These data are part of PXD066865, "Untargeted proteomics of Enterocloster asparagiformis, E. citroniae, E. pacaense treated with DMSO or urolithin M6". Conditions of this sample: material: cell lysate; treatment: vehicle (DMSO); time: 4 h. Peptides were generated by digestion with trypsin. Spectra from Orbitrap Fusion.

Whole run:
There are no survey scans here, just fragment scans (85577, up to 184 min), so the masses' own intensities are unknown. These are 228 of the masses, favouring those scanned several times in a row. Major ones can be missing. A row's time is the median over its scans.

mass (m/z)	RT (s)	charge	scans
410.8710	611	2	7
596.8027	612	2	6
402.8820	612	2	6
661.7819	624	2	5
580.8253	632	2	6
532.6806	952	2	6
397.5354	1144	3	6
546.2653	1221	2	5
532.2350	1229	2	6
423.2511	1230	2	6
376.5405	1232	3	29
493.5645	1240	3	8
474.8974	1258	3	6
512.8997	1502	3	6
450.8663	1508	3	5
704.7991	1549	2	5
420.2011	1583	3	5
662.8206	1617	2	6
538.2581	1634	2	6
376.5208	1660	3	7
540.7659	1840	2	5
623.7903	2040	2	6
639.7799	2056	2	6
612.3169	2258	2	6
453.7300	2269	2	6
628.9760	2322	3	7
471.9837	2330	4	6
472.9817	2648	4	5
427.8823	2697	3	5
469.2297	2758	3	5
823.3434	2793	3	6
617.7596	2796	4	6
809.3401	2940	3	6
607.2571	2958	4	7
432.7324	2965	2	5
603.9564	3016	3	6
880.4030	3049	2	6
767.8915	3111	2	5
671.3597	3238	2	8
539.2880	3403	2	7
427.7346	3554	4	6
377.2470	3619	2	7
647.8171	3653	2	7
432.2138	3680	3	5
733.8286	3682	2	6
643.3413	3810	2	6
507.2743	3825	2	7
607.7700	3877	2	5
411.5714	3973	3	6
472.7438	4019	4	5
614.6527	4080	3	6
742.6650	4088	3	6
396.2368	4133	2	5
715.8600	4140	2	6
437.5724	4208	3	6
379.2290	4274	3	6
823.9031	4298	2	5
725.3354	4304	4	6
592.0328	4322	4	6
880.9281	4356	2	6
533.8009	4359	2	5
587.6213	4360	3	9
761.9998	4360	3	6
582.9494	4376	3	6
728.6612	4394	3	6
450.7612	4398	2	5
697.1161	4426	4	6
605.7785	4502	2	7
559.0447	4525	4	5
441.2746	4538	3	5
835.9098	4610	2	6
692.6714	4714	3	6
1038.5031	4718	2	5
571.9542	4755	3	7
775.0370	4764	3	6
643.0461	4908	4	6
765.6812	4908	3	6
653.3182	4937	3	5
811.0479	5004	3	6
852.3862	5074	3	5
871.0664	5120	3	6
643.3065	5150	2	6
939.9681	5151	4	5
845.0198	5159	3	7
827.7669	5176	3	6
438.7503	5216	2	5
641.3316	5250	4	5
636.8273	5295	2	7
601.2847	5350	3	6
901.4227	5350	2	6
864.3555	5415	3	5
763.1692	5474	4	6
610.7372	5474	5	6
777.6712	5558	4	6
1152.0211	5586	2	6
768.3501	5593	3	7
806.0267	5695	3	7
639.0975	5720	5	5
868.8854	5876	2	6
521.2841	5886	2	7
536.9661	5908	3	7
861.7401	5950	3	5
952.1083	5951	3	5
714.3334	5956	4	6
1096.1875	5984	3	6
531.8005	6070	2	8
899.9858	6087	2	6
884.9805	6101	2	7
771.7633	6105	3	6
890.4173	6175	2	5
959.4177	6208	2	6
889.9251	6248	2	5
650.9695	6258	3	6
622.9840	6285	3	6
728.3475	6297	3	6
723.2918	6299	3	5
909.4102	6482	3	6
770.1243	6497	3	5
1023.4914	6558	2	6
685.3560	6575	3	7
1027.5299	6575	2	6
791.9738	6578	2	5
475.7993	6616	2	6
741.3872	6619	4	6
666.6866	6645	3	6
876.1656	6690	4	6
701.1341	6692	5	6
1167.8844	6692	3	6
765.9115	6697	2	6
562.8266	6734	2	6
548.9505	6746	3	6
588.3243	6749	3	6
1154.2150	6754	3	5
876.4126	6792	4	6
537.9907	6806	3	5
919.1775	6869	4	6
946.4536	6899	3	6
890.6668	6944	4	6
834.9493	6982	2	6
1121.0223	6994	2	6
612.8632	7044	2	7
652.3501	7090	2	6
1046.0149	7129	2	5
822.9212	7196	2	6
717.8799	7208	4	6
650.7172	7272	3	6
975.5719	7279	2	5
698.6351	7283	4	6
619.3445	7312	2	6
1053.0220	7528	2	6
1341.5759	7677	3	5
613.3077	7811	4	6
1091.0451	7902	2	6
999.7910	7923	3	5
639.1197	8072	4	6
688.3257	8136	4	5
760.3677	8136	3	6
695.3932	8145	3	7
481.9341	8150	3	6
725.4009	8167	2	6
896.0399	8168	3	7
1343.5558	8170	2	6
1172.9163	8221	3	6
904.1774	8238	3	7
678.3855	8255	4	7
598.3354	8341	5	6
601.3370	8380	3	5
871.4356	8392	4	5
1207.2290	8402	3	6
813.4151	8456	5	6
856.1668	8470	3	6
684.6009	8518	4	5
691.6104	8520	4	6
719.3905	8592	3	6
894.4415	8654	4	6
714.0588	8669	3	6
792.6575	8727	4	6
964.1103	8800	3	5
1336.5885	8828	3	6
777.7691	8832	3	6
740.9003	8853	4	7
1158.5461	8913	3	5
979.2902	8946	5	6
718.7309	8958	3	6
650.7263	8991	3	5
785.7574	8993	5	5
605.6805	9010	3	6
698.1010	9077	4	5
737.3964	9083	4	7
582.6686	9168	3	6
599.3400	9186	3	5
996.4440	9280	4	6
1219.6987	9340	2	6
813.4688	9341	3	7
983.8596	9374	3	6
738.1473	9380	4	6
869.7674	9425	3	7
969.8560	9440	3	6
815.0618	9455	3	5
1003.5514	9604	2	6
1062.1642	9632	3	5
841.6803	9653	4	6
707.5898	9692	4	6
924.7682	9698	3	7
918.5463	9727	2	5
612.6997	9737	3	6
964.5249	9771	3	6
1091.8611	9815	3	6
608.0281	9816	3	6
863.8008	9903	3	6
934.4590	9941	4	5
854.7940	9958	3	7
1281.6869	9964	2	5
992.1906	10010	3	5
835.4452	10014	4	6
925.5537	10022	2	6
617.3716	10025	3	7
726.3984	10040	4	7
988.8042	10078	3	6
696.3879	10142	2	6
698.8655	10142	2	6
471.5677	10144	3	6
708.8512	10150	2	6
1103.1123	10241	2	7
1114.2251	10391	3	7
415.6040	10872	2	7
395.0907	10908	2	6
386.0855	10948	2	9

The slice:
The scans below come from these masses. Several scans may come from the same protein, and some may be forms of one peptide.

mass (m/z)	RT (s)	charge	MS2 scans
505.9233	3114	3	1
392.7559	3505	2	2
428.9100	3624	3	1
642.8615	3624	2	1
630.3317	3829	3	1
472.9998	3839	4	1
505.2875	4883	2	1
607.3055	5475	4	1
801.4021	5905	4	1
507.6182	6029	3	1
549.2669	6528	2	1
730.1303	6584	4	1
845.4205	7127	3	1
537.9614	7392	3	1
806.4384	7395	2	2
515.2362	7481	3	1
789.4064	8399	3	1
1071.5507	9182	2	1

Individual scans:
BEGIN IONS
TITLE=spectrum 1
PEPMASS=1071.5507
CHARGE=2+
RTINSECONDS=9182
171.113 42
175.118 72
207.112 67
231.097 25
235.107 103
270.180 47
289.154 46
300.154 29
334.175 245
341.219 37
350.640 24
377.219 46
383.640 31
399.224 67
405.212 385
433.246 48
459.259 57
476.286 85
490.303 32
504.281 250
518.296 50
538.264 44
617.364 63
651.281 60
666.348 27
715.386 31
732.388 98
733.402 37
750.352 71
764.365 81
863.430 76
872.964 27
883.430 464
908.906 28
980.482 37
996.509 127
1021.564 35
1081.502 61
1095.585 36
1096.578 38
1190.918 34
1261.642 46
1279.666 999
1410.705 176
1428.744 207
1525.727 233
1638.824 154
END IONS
Peaks accounted for: 175.118 -> y1, 538.264 -> y4, 883.430 -> y7, 996.509 -> y8, 1095.585 -> y9, 1279.666 -> y11, 1410.705 -> y12, 1525.727 -> y13, 1638.824 -> y14, 235.107 -> b2, 334.175 -> b3, 405.212 -> b4, 504.281 -> b5, 617.364 -> b6, 732.388 -> b7, 863.430 -> b8, 207.112 -> a2, 377.219 -> a4, 476.286 -> a5, 171.113 -> internal VA, 270.180 -> internal VAV, 399.224 -> internal AVID, 433.246 -> internal YVAV, 459.259 -> internal IPFT
First choice: AYVAVIDMPSVIPFTTFDR (0.99)
Protein: Phenylalanine--tRNA ligase beta subunit (pheT, C0D4Q7, [Clostridium] asparagiforme)

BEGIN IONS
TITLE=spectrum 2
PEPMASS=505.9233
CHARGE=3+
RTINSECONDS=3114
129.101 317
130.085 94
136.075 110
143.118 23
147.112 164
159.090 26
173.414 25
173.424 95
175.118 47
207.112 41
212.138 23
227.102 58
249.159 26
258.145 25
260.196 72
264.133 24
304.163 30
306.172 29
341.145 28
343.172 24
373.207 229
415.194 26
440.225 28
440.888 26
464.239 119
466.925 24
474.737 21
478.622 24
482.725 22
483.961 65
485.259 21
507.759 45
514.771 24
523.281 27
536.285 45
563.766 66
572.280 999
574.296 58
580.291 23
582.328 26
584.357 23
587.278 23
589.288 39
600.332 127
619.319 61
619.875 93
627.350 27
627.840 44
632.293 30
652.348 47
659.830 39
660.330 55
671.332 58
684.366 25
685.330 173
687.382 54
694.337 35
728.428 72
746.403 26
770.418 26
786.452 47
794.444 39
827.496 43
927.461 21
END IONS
Peaks accounted for: 147.112 -> y1, 373.207 -> y3, 415.194 -> b3, 685.330 -> b5, 343.172 -> b5++, 514.771 -> b8++, 572.280 -> b9++, 129.101 -> y1-H2O, 130.085 -> y1-NH3, 258.145 -> y2-H2O, 485.259 -> y8-H2O++, 563.766 -> b9-NH3++, 227.102 -> internal PE
First choice: REENRVPFDPEK (0.90)
Protein: Phenylalanine--tRNA ligase beta subunit (pheT, C0D4Q7, [Clostridium] asparagiforme)

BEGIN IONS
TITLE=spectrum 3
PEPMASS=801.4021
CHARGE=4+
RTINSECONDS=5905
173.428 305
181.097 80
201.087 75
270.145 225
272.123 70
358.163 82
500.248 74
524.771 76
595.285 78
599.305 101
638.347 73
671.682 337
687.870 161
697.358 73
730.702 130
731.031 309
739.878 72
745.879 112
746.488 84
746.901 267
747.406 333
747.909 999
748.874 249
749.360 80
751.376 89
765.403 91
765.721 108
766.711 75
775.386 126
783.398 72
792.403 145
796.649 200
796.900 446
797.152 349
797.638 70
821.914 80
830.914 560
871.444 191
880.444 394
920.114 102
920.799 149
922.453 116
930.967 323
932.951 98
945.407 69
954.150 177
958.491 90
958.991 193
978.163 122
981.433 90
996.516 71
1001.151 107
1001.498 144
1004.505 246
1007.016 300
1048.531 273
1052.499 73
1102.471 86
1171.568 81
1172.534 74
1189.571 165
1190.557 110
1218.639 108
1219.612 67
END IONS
Peaks accounted for: 765.403 -> y6, 880.444 -> y7, 958.491 -> y17++, 1007.016 -> y18++, 671.682 -> y18+++, 201.087 -> b2, 272.123 -> b3, 1052.499 -> b10, 1189.571 -> b11, 595.285 -> b11++, 747.406 -> y6-H2O, 1171.568 -> b11-H2O, 1172.534 -> b11-NH3, 796.649 -> precursor-H2O++++, 796.900 -> precursor-NH3++++, 358.163 -> internal EDI, 797.152 -> precursor-NH3++++ iso1, 958.991 -> y17++ iso1
First choice: EAAATFGKEFHPPVVKPTGNNEDINDYLK via the M+1 peak (0.90)
Protein: Phenylalanine--tRNA ligase beta subunit (pheT, C0D4Q7, [Clostridium] asparagiforme)

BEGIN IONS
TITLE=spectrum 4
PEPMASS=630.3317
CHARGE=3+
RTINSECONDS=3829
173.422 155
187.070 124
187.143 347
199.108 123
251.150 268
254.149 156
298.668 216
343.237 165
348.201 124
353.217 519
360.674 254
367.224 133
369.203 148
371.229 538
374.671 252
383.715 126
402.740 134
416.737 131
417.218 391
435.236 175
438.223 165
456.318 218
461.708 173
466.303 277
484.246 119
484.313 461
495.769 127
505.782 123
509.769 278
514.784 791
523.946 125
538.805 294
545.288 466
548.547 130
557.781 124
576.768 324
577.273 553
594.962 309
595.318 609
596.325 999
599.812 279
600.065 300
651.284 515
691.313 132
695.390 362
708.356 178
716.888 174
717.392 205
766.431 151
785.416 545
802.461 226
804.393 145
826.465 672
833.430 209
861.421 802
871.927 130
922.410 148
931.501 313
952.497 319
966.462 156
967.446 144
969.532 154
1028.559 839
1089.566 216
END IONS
Peaks accounted for: 802.461 -> y7, 931.501 -> y8, 1028.559 -> y9, 514.784 -> y9++, 651.284 -> b8, 374.671 -> b9++, 861.421 -> b10, 871.927 -> b18++, 505.782 -> y9-H2O++, 833.430 -> a10, 353.217 -> internal EIK-H2O, 371.229 -> internal EIK, 484.313 -> internal IEIK
First choice: VAGGHDGGPLPEDGIEIKK (0.90)
Protein: Phenylalanine--tRNA ligase beta subunit (pheT, C0D4Q7, [Clostridium] asparagiforme)

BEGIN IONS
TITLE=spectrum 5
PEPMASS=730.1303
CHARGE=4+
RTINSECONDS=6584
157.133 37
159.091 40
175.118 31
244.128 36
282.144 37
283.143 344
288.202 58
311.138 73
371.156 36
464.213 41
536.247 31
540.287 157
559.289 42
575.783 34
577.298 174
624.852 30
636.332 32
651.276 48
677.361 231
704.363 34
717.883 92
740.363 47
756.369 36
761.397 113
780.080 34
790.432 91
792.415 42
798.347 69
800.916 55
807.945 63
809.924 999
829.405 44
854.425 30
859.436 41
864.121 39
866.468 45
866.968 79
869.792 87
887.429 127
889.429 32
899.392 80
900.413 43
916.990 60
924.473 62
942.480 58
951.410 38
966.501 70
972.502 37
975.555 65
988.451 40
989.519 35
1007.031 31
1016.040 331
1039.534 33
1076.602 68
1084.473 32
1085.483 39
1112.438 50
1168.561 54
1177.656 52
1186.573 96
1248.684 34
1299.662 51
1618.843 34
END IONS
Peaks accounted for: 175.118 -> y1, 288.202 -> y2, 677.361 -> y5, 975.555 -> y8, 1076.602 -> y9, 1177.656 -> y10, 1248.684 -> y11, 624.852 -> y11++, 717.883 -> y13++, 761.397 -> y14++, 1618.843 -> y15, 809.924 -> y15++, 540.287 -> y15+++, 866.468 -> y16++, 916.990 -> y17++, 1016.040 -> y19++, 869.792 -> y24+++, 311.138 -> b2, 887.429 -> b7, 1186.573 -> b10, 1299.662 -> b11, 780.080 -> b22+++, 282.144 -> y4-NH3++, 800.916 -> y15-H2O++, 1007.031 -> y19-H2O++, 1168.561 -> b10-H2O, 283.143 -> a2, 859.436 -> a7, 244.128 -> internal DK, 371.156 -> internal PSGE, 464.213 -> internal GYDK, 866.968 -> y16++ iso1
First choice: FYGYDKIPTTLPSGEATTGKLPYELR (0.99)
Protein: Phenylalanine--tRNA ligase beta subunit (pheT, C0D4Q7, [Clostridium] asparagiforme)

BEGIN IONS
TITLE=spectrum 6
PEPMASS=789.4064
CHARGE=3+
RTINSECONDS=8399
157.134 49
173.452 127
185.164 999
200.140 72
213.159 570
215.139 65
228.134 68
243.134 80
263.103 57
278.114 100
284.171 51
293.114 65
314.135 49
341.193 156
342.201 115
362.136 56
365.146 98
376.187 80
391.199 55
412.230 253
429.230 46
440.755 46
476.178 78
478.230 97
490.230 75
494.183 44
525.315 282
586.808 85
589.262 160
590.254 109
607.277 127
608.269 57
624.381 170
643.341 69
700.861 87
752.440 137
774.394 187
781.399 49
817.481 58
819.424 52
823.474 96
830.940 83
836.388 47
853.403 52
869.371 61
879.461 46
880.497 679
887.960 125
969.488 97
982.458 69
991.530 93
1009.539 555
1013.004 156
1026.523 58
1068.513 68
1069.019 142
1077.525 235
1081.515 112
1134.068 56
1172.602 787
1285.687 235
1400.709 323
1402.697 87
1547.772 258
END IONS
Peaks accounted for: 284.171 -> y2, 341.193 -> y3, 412.230 -> y4, 525.315 -> y5, 624.381 -> y6, 752.440 -> y7, 823.474 -> y8, 880.497 -> y9, 440.755 -> y9++, 1009.539 -> y10, 1172.602 -> y11, 586.808 -> y11++, 1285.687 -> y12, 643.341 -> y12++, 1400.709 -> y13, 700.861 -> y13++, 1547.772 -> y14, 774.394 -> y14++, 830.940 -> y15++, 887.960 -> y16++, 969.488 -> y17++, 1013.004 -> y18++, 1077.525 -> y19++, 1134.068 -> y20++, 213.159 -> b2, 342.201 -> b3, 429.230 -> b4, 819.424 -> b7, 1081.515 -> b9, 991.530 -> y10-H2O, 1068.513 -> y19-H2O++, 1069.019 -> y19-NH3++, 185.164 -> a2, 200.140 -> internal NL-CO, 215.139 -> internal LE-CO, 228.134 -> internal NL, 243.134 -> internal LE, 263.103 -> internal FD, 278.114 -> internal YN, 293.114 -> internal YE, 365.146 -> internal SYN, 376.187 -> internal LFD, 391.199 -> internal YNL, 478.230 -> internal SYNL, 490.230 -> internal NLFD
First choice: VLESYNLFDIYEGAQVLAGHK (0.99)
Protein: Phenylalanine--tRNA ligase beta subunit (pheT, C0D4Q7, [Clostridium] asparagiforme)

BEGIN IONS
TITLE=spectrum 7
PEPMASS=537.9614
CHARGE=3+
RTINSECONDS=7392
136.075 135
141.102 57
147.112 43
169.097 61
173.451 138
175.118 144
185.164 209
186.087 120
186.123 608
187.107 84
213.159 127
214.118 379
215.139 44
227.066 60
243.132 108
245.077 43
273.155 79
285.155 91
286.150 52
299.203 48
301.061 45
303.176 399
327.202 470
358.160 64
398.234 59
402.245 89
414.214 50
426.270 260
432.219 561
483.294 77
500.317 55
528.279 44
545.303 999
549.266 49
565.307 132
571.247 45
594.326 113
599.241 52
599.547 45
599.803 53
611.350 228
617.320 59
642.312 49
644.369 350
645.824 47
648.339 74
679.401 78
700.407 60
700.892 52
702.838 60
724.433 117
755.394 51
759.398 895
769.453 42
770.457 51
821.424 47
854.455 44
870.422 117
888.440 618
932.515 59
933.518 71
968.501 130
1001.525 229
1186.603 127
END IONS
Peaks accounted for: 175.118 -> y1, 303.176 -> y2, 432.219 -> y3, 545.303 -> y4, 273.155 -> y4++, 644.369 -> y5, 759.398 -> y6, 888.440 -> y7, 1001.525 -> y8, 1186.603 -> y10, 214.118 -> b2, 327.202 -> b3, 426.270 -> b4, 483.294 -> b5, 611.350 -> b6, 724.433 -> b7, 968.501 -> b9, 286.150 -> y2-NH3, 528.279 -> y4-NH3, 870.422 -> y7-H2O, 594.326 -> b6-NH3, 186.123 -> a2, 185.164 -> internal VL-CO, 186.087 -> internal GQ, 213.159 -> internal VL, 215.139 -> internal IE-CO, 227.066 -> internal ED-H2O, 243.132 -> internal IE, 245.077 -> internal ED, 285.155 -> internal VGQ, 358.160 -> internal IED
First choice: NVLVGQIEDVIEQR (0.99)
Protein: Phenylalanine--tRNA ligase beta subunit (pheT, C0D4Q7, [Clostridium] asparagiforme)

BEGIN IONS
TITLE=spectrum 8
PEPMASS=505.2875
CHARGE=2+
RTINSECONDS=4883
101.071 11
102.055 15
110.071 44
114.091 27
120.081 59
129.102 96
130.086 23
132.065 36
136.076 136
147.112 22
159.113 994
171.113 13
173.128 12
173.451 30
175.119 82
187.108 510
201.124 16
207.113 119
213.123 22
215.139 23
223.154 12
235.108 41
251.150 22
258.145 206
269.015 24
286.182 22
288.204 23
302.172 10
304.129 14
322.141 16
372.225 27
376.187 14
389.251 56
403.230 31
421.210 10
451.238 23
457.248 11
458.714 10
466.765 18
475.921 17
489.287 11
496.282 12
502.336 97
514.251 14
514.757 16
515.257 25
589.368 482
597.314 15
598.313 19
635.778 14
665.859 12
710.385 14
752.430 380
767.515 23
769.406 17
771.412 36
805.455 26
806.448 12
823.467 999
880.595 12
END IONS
Peaks accounted for: 175.119 -> y1, 288.204 -> y2, 389.251 -> y3, 502.336 -> y4, 589.368 -> y5, 752.430 -> y6, 823.467 -> y7, 187.108 -> b2, 258.145 -> b3, 421.210 -> b4, 372.225 -> y3-NH3, 286.182 -> y5-H2O++, 805.455 -> y7-H2O, 806.448 -> y7-NH3, 403.230 -> y7-H2O++, 159.113 -> a2, 496.282 -> precursor-H2O++, 171.113 -> internal VA, 173.128 -> internal SI-CO, 201.124 -> internal SI, 207.113 -> internal AY-CO, 215.139 -> internal IT, 235.108 -> internal AY, 302.172 -> internal SIT, 304.129 -> internal AYS-H2O, 322.141 -> internal AYS, 136.076 -> imm(Y)
First choice: SVAYSITLR (0.99)
Protein: Phenylalanine--tRNA ligase beta subunit (pheT, C0D4Q7, [Clostridium] asparagiforme)

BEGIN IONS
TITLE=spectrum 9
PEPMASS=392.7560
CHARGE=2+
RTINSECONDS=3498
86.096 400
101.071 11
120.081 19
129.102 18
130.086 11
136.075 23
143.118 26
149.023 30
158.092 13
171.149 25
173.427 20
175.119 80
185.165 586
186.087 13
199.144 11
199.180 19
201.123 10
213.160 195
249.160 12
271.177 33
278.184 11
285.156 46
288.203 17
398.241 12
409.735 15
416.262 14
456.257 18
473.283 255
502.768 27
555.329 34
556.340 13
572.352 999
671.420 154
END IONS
Peaks accounted for: 175.119 -> y1, 288.203 -> y2, 416.262 -> y3, 473.283 -> y4, 572.352 -> y5, 671.420 -> y6, 213.160 -> b2, 158.092 -> y1-NH3, 271.177 -> y2-NH3, 456.257 -> y4-NH3, 555.329 -> y5-NH3, 185.165 -> a2, 171.149 -> internal VV-CO, 186.087 -> internal GQ, 199.144 -> internal VV, 285.156 -> internal VGQ, 398.241 -> internal VGQI, 86.096 -> imm(L/I), 101.071 -> imm(Q)
First choice: IVVGQIR (0.99)
Protein: Phenylalanine--tRNA ligase beta subunit (pheT, C0D4Q7, [Clostridium] asparagiforme)

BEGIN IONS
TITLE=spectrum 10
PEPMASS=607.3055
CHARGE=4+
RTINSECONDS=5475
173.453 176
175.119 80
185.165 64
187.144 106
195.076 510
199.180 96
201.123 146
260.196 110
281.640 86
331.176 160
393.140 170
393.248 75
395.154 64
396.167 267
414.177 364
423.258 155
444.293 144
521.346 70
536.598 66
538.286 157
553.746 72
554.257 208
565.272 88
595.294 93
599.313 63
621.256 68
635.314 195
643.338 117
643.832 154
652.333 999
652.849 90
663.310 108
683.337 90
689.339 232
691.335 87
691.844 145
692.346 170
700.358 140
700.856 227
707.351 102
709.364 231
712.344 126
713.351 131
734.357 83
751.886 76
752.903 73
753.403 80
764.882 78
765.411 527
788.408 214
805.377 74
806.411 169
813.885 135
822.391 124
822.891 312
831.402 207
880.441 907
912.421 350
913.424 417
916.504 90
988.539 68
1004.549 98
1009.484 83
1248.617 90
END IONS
Peaks accounted for: 260.196 -> y2, 423.258 -> y3, 538.286 -> y4, 652.333 -> y5, 765.411 -> y6, 880.441 -> y7, 1009.484 -> y8, 414.177 -> b3, 707.351 -> b6, 806.411 -> b7, 709.364 -> b13++, 831.402 -> b15++, 396.167 -> b3-H2O, 689.339 -> b6-H2O, 788.408 -> b7-H2O, 916.504 -> b8-H2O, 643.338 -> b12-H2O++, 643.832 -> b12-NH3++, 700.358 -> b13-H2O++, 700.856 -> b13-NH3++, 764.882 -> b14-H2O++, 822.391 -> b15-H2O++, 822.891 -> b15-NH3++, 393.140 -> internal NDY, 393.248 -> internal PPVV, 521.346 -> internal PPVVK
First choice: EFHPPVVKPTGNNEDINDYLK (0.99)
Protein: Phenylalanine--tRNA ligase beta subunit (pheT, C0D4Q7, [Clostridium] asparagiforme)

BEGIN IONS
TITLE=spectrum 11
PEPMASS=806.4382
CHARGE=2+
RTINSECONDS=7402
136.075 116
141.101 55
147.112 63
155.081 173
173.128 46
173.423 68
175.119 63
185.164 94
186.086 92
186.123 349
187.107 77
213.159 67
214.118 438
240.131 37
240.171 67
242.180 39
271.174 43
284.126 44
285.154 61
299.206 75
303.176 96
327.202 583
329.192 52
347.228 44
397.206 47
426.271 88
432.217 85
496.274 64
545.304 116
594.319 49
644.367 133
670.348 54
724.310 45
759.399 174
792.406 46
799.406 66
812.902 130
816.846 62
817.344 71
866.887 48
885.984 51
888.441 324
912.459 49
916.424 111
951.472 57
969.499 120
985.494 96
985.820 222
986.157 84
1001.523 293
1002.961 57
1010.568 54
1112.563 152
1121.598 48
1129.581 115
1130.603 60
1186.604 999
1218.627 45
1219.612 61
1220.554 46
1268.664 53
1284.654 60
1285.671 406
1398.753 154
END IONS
Same neutral mass as scan 7, in a different charge state and at about the same time. Shared peaks include scan 7's y2, y3, y4, y5, y6, y7, y8 and y10.
Peaks accounted for: 175.119 -> y1, 303.176 -> y2, 432.217 -> y3, 545.304 -> y4, 644.367 -> y5, 759.399 -> y6, 888.441 -> y7, 1001.523 -> y8, 1129.581 -> y9, 1186.604 -> y10, 1285.671 -> y11, 1398.753 -> y12, 214.118 -> b2, 327.202 -> b3, 426.271 -> b4, 1112.563 -> y9-NH3, 594.319 -> b6-NH3, 951.472 -> b9-NH3, 186.123 -> a2, 299.206 -> a3, 185.164 -> internal VL-CO, 186.086 -> internal GQ, 213.159 -> internal VL, 285.154 -> internal VGQ
First choice: NVLVGQIEDVIEQR (0.99)
Protein: Phenylalanine--tRNA ligase beta subunit (pheT, C0D4Q7, [Clostridium] asparagiforme)

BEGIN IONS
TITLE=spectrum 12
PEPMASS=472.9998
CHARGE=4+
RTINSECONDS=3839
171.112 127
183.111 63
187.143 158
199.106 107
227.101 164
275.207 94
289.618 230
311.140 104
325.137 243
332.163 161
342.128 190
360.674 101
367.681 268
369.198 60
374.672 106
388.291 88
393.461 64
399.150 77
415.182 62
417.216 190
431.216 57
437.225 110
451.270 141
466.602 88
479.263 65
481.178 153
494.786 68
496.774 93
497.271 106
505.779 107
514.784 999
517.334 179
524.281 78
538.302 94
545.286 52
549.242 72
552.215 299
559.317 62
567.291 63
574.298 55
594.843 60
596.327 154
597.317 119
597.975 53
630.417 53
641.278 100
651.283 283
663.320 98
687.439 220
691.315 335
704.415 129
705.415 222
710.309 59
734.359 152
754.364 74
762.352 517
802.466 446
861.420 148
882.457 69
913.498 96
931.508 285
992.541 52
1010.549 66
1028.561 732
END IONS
The same neutral mass as scan 4, at another charge and at about the same time. Shared peaks include that scan's b8, b9++, b10, y7, y8, y9 and y9++.
Peaks accounted for: 275.207 -> y2, 388.291 -> y3, 517.334 -> y4, 630.417 -> y5, 687.439 -> y6, 802.466 -> y7, 931.508 -> y8, 1028.561 -> y9, 514.784 -> y9++, 171.112 -> b2, 651.283 -> b8, 374.672 -> b9++, 861.420 -> b10, 431.216 -> b10++, 913.498 -> y8-H2O, 1010.549 -> y9-H2O, 505.779 -> y9-H2O++, 199.106 -> internal PE-CO, 227.101 -> internal PE, 342.128 -> internal PED, 399.150 -> internal PEDG, 415.182 -> internal EDGI, 641.278 -> internal PEDGIE
First choice: VAGGHDGGPLPEDGIEIKK (0.99)
Protein: Phenylalanine--tRNA ligase beta subunit (pheT, C0D4Q7, [Clostridium] asparagiforme)

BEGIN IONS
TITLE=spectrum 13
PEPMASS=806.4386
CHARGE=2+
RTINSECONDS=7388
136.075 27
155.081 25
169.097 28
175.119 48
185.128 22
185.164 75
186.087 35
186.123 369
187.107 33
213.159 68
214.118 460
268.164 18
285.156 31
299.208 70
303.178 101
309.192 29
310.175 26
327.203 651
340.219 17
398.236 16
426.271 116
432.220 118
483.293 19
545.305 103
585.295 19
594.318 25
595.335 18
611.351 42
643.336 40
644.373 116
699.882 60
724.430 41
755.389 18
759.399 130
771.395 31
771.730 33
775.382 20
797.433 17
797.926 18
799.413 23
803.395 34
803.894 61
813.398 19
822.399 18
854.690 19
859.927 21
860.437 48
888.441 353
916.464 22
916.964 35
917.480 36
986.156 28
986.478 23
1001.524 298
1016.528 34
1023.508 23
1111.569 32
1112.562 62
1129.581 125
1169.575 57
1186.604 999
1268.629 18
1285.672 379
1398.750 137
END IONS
Same neutral mass as scan 7, at another charge and at about the same time. Recurring here: scan 7's y2, y3, y4, y5, y6, y7, y8 and y10.
Peaks accounted for: 175.119 -> y1, 303.178 -> y2, 432.220 -> y3, 545.305 -> y4, 644.373 -> y5, 759.399 -> y6, 888.441 -> y7, 1001.524 -> y8, 1129.581 -> y9, 1186.604 -> y10, 1285.672 -> y11, 643.336 -> y11++, 1398.750 -> y12, 699.882 -> y12++, 214.118 -> b2, 327.203 -> b3, 426.271 -> b4, 483.293 -> b5, 611.351 -> b6, 724.430 -> b7, 1111.569 -> y9-H2O, 1112.562 -> y9-NH3, 1169.575 -> y10-NH3, 585.295 -> y10-NH3++, 309.192 -> b3-H2O, 310.175 -> b3-NH3, 594.318 -> b6-NH3, 186.123 -> a2, 299.208 -> a3, 797.433 -> precursor-H2O++, 797.926 -> precursor-NH3++, 185.164 -> internal VL-CO, 186.087 -> internal GQ, 213.159 -> internal VL, 285.156 -> internal VGQ, 398.236 -> internal LVGQ
First choice: NVLVGQIEDVIEQR (0.99)
Protein: Phenylalanine--tRNA ligase beta subunit (pheT, C0D4Q7, [Clostridium] asparagiforme)

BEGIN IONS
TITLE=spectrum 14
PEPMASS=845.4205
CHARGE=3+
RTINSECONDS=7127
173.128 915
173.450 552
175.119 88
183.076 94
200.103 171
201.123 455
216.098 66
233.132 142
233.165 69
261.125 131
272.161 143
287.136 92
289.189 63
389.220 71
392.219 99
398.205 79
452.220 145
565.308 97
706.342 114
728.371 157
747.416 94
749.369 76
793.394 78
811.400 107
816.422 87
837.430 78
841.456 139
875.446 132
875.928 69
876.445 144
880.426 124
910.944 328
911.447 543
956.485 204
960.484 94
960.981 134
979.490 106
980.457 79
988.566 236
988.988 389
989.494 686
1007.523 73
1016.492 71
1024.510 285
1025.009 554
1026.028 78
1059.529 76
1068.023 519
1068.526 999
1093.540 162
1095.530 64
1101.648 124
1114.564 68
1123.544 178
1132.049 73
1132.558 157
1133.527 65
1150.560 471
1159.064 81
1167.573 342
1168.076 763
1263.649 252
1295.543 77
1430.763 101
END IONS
Peaks accounted for: 175.119 -> y1, 452.220 -> y3, 565.308 -> y4, 728.371 -> y5, 841.456 -> y6, 956.485 -> y7, 1093.540 -> y8, 1150.560 -> y9, 1263.649 -> y10, 910.944 -> y15++, 960.484 -> y16++, 988.988 -> y17++, 1024.510 -> y18++, 1068.023 -> y19++, 1132.049 -> y20++, 1167.573 -> y21++, 201.123 -> b2, 272.161 -> b3, 1123.544 -> b21++, 1132.558 -> y9-H2O, 1133.527 -> y9-NH3, 1159.064 -> y21-NH3++, 173.128 -> a2, 200.103 -> internal AQ, 216.098 -> internal QS, 287.136 -> internal AQS, 911.447 -> y15++ iso1, 960.981 -> y16++ iso1, 989.494 -> y17++ iso1, 1025.009 -> y18++ iso1, 1068.526 -> y19++ iso1, 1168.076 -> y21++ iso1
First choice: TVAQSAGVAEEDILGHDLYLYNR (0.99)
Protein: M18 family aminopeptidase (CLOSTASPAR_05849, C0D999, [Clostridium] asparagiforme)

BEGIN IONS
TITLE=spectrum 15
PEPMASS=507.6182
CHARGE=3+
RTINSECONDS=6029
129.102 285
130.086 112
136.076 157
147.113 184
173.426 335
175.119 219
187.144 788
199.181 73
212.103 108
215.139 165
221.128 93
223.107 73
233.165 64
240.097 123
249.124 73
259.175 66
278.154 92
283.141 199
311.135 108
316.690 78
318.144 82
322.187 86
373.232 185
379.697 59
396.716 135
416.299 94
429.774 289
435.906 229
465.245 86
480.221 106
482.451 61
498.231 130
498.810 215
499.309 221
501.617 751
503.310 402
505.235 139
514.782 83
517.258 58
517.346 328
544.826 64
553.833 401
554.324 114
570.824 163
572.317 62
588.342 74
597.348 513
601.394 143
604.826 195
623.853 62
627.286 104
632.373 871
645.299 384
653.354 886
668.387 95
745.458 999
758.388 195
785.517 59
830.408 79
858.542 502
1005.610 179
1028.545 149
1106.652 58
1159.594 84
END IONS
Peaks accounted for: 175.119 -> y1, 416.299 -> y3, 517.346 -> y4, 259.175 -> y4++, 632.373 -> y5, 316.690 -> y5++, 745.458 -> y6, 373.232 -> y6++, 858.542 -> y7, 429.774 -> y7++, 1005.610 -> y8, 503.310 -> y8++, 1106.652 -> y9, 553.833 -> y9++, 597.348 -> y10++, 668.387 -> y12++, 544.826 -> y9-H2O++, 588.342 -> y10-H2O++, 240.097 -> b3-NH3, 311.135 -> b4-NH3, 498.231 -> b6-H2O, 645.299 -> b7-H2O, 758.388 -> b8-H2O, 501.617 -> precursor-H2O+++, 187.144 -> internal TL-CO, 215.139 -> internal TL, 221.128 -> internal TF-CO, 249.124 -> internal TF
First choice: QGAASTFLLDTLKR (0.99)
Protein: M18 family aminopeptidase (CLOSTASPAR_05849, C0D999, [Clostridium] asparagiforme)

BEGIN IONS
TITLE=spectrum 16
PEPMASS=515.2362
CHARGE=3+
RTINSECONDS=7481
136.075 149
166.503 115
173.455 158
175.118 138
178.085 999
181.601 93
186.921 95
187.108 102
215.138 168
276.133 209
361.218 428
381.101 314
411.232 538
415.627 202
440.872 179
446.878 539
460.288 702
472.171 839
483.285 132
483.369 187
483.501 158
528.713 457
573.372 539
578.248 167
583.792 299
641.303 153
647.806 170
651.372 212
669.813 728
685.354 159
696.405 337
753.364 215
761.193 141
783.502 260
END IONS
Peaks accounted for: -
First choice: not identified

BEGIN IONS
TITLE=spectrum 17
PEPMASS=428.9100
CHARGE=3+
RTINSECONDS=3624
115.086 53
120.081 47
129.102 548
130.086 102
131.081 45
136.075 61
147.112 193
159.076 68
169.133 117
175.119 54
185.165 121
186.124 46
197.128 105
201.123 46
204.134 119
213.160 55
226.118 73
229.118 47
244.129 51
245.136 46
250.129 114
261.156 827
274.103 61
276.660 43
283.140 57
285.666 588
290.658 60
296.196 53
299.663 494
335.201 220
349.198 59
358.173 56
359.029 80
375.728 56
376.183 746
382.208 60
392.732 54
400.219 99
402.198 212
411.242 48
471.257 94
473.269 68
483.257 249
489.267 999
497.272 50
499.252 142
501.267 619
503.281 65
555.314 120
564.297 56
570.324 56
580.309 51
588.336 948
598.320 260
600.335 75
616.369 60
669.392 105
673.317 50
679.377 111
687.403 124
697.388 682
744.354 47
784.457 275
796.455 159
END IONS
Peaks accounted for: 147.112 -> y1, 204.134 -> y2, 261.156 -> y3, 131.081 -> y3++, 376.183 -> y4, 489.267 -> y5, 245.136 -> y5++, 588.336 -> y6, 687.403 -> y7, 784.457 -> y8, 392.732 -> y8++, 159.076 -> b2, 274.103 -> b3, 402.198 -> b4, 501.267 -> b5, 598.320 -> b6, 299.663 -> b6++, 697.388 -> b7, 349.198 -> b7++, 796.455 -> b8, 129.102 -> y1-H2O, 130.086 -> y1-NH3, 186.124 -> y2-H2O, 244.129 -> y3-NH3, 358.173 -> y4-H2O, 471.257 -> y5-H2O, 570.324 -> y6-H2O, 285.666 -> y6-H2O++, 669.392 -> y7-H2O, 335.201 -> y7-H2O++, 555.314 -> y11-NH3++, 483.257 -> b5-H2O, 580.309 -> b6-H2O, 290.658 -> b6-H2O++, 679.377 -> b7-H2O, 473.269 -> a5, 169.133 -> internal VP-CO, 185.165 -> internal VL-CO, 197.128 -> internal VP, 201.123 -> internal LD-CO, 213.160 -> internal VL, 229.118 -> internal LD, 296.196 -> internal VPV, 400.219 -> internal GDKV
First choice: TGDKVPVVLDGGK (0.99)
Protein: Phenylalanine--tRNA ligase beta subunit (pheT, C0D4Q7, [Clostridium] asparagiforme)

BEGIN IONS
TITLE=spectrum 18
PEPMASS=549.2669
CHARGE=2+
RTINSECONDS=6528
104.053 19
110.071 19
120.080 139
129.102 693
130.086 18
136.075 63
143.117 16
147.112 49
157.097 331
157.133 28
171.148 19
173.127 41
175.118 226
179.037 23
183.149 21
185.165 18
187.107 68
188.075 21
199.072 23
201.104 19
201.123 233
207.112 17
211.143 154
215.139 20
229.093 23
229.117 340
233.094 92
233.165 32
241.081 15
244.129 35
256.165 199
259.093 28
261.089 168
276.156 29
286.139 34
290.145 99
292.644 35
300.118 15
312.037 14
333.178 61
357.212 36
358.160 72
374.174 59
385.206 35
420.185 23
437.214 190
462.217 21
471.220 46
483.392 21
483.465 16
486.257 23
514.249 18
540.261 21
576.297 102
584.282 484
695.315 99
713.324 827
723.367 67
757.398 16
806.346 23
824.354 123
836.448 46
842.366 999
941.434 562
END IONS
Peaks accounted for: 175.118 -> y1, 290.145 -> y2, 437.214 -> y3, 584.282 -> y4, 292.644 -> y4++, 713.324 -> y5, 842.366 -> y6, 941.434 -> y7, 471.220 -> y7++, 157.097 -> b2, 256.165 -> b3, 385.206 -> b4, 514.249 -> b5, 420.185 -> y3-NH3, 695.315 -> y5-H2O, 824.354 -> y6-H2O, 462.217 -> y7-H2O++, 129.102 -> a2, 357.212 -> a4, 486.257 -> a5, 540.261 -> precursor-H2O++, 201.123 -> internal VE-CO, 229.117 -> internal VE, 241.081 -> internal EE-H2O, 259.093 -> internal EE, 358.160 -> internal VEE, 120.080 -> imm(F)
First choice: GVVEEFFDR (0.99)
Protein: Phenylalanine--tRNA ligase beta subunit (pheT, C0D4Q7, [Clostridium] asparagiforme)

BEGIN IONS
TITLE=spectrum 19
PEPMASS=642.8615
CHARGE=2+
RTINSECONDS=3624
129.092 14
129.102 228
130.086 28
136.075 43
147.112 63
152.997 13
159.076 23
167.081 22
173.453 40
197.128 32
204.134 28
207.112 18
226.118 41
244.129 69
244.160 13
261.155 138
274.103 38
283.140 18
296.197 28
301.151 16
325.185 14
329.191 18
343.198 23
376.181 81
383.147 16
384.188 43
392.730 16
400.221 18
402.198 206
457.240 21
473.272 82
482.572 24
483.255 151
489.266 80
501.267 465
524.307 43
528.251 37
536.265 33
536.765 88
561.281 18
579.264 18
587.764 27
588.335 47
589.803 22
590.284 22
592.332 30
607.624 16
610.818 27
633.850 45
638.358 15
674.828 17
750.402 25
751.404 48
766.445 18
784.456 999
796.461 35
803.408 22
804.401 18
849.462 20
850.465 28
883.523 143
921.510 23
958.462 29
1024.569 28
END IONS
The same neutral mass as scan 17, at another charge and at about the same time. The peaks in common include scan 17's y1, y2, y3, y4, y5, y6, y8 and y8++.
Peaks accounted for: 147.112 -> y1, 204.134 -> y2, 261.155 -> y3, 376.181 -> y4, 489.266 -> y5, 588.335 -> y6, 784.456 -> y8, 392.730 -> y8++, 883.523 -> y9, 592.332 -> y12++, 159.076 -> b2, 274.103 -> b3, 402.198 -> b4, 501.267 -> b5, 796.461 -> b8, 1024.569 -> b10, 129.102 -> y1-H2O, 130.086 -> y1-NH3, 244.129 -> y3-NH3, 766.445 -> y8-H2O, 384.188 -> b4-H2O, 483.255 -> b5-H2O, 473.272 -> a5, 633.850 -> precursor-H2O++, 197.128 -> internal VP, 296.197 -> internal VPV, 301.151 -> internal GDK, 343.198 -> internal DKV, 400.221 -> internal GDKV, 524.307 -> internal PVVLD
First choice: TGDKVPVVLDGGK (0.99)
Protein: Phenylalanine--tRNA ligase beta subunit (pheT, C0D4Q7, [Clostridium] asparagiforme)

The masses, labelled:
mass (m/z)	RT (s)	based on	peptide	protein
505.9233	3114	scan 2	REENRVPFDPEK	pheT
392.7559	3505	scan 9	IVVGQIR	pheT
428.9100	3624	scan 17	TGDKVPVVLDGGK	pheT
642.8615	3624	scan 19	TGDKVPVVLDGGK	pheT
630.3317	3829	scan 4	VAGGHDGGPLPEDGIEIKK	pheT
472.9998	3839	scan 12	VAGGHDGGPLPEDGIEIKK	pheT
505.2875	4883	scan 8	SVAYSITLR	pheT
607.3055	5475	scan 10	EFHPPVVKPTGNNEDINDYLK	pheT
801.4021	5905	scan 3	EAAATFGKEFHPPVVKPTGNNEDINDYLK via the M+1 peak	pheT
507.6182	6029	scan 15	QGAASTFLLDTLKR	M18 family aminopeptidase (C0D999)
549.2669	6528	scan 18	GVVEEFFDR	pheT
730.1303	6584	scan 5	FYGYDKIPTTLPSGEATTGKLPYELR	pheT
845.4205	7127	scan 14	TVAQSAGVAEEDILGHDLYLYNR	M18 family aminopeptidase (C0D999)
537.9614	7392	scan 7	NVLVGQIEDVIEQR	pheT
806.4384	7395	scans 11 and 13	NVLVGQIEDVIEQR	pheT
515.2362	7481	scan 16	no label	-
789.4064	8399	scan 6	VLESYNLFDIYEGAQVLAGHK	pheT
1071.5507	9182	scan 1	AYVAVIDMPSVIPFTTFDR	pheT

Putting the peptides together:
- Scans 1, 2, 3, 4, 5, 6, 7, 8, 9, 10, 11, 12, 13, 17, 18 and 19: 12 peptides of Phenylalanine--tRNA ligase beta subunit (pheT, C0D4Q7, [Clostridium] asparagiforme). These scans cover residues 46-52, 87-118, 195-223, 419-430, 484-509, 629-637, 690-708, 730-743 and 747-776 of its 807 residues.
- Scans 14 and 15: 2 peptides of M18 family aminopeptidase (CLOSTASPAR_05849, C0D999, [Clostridium] asparagiforme). These scans cover residues 193-215 and 272-285 of its 442 residues.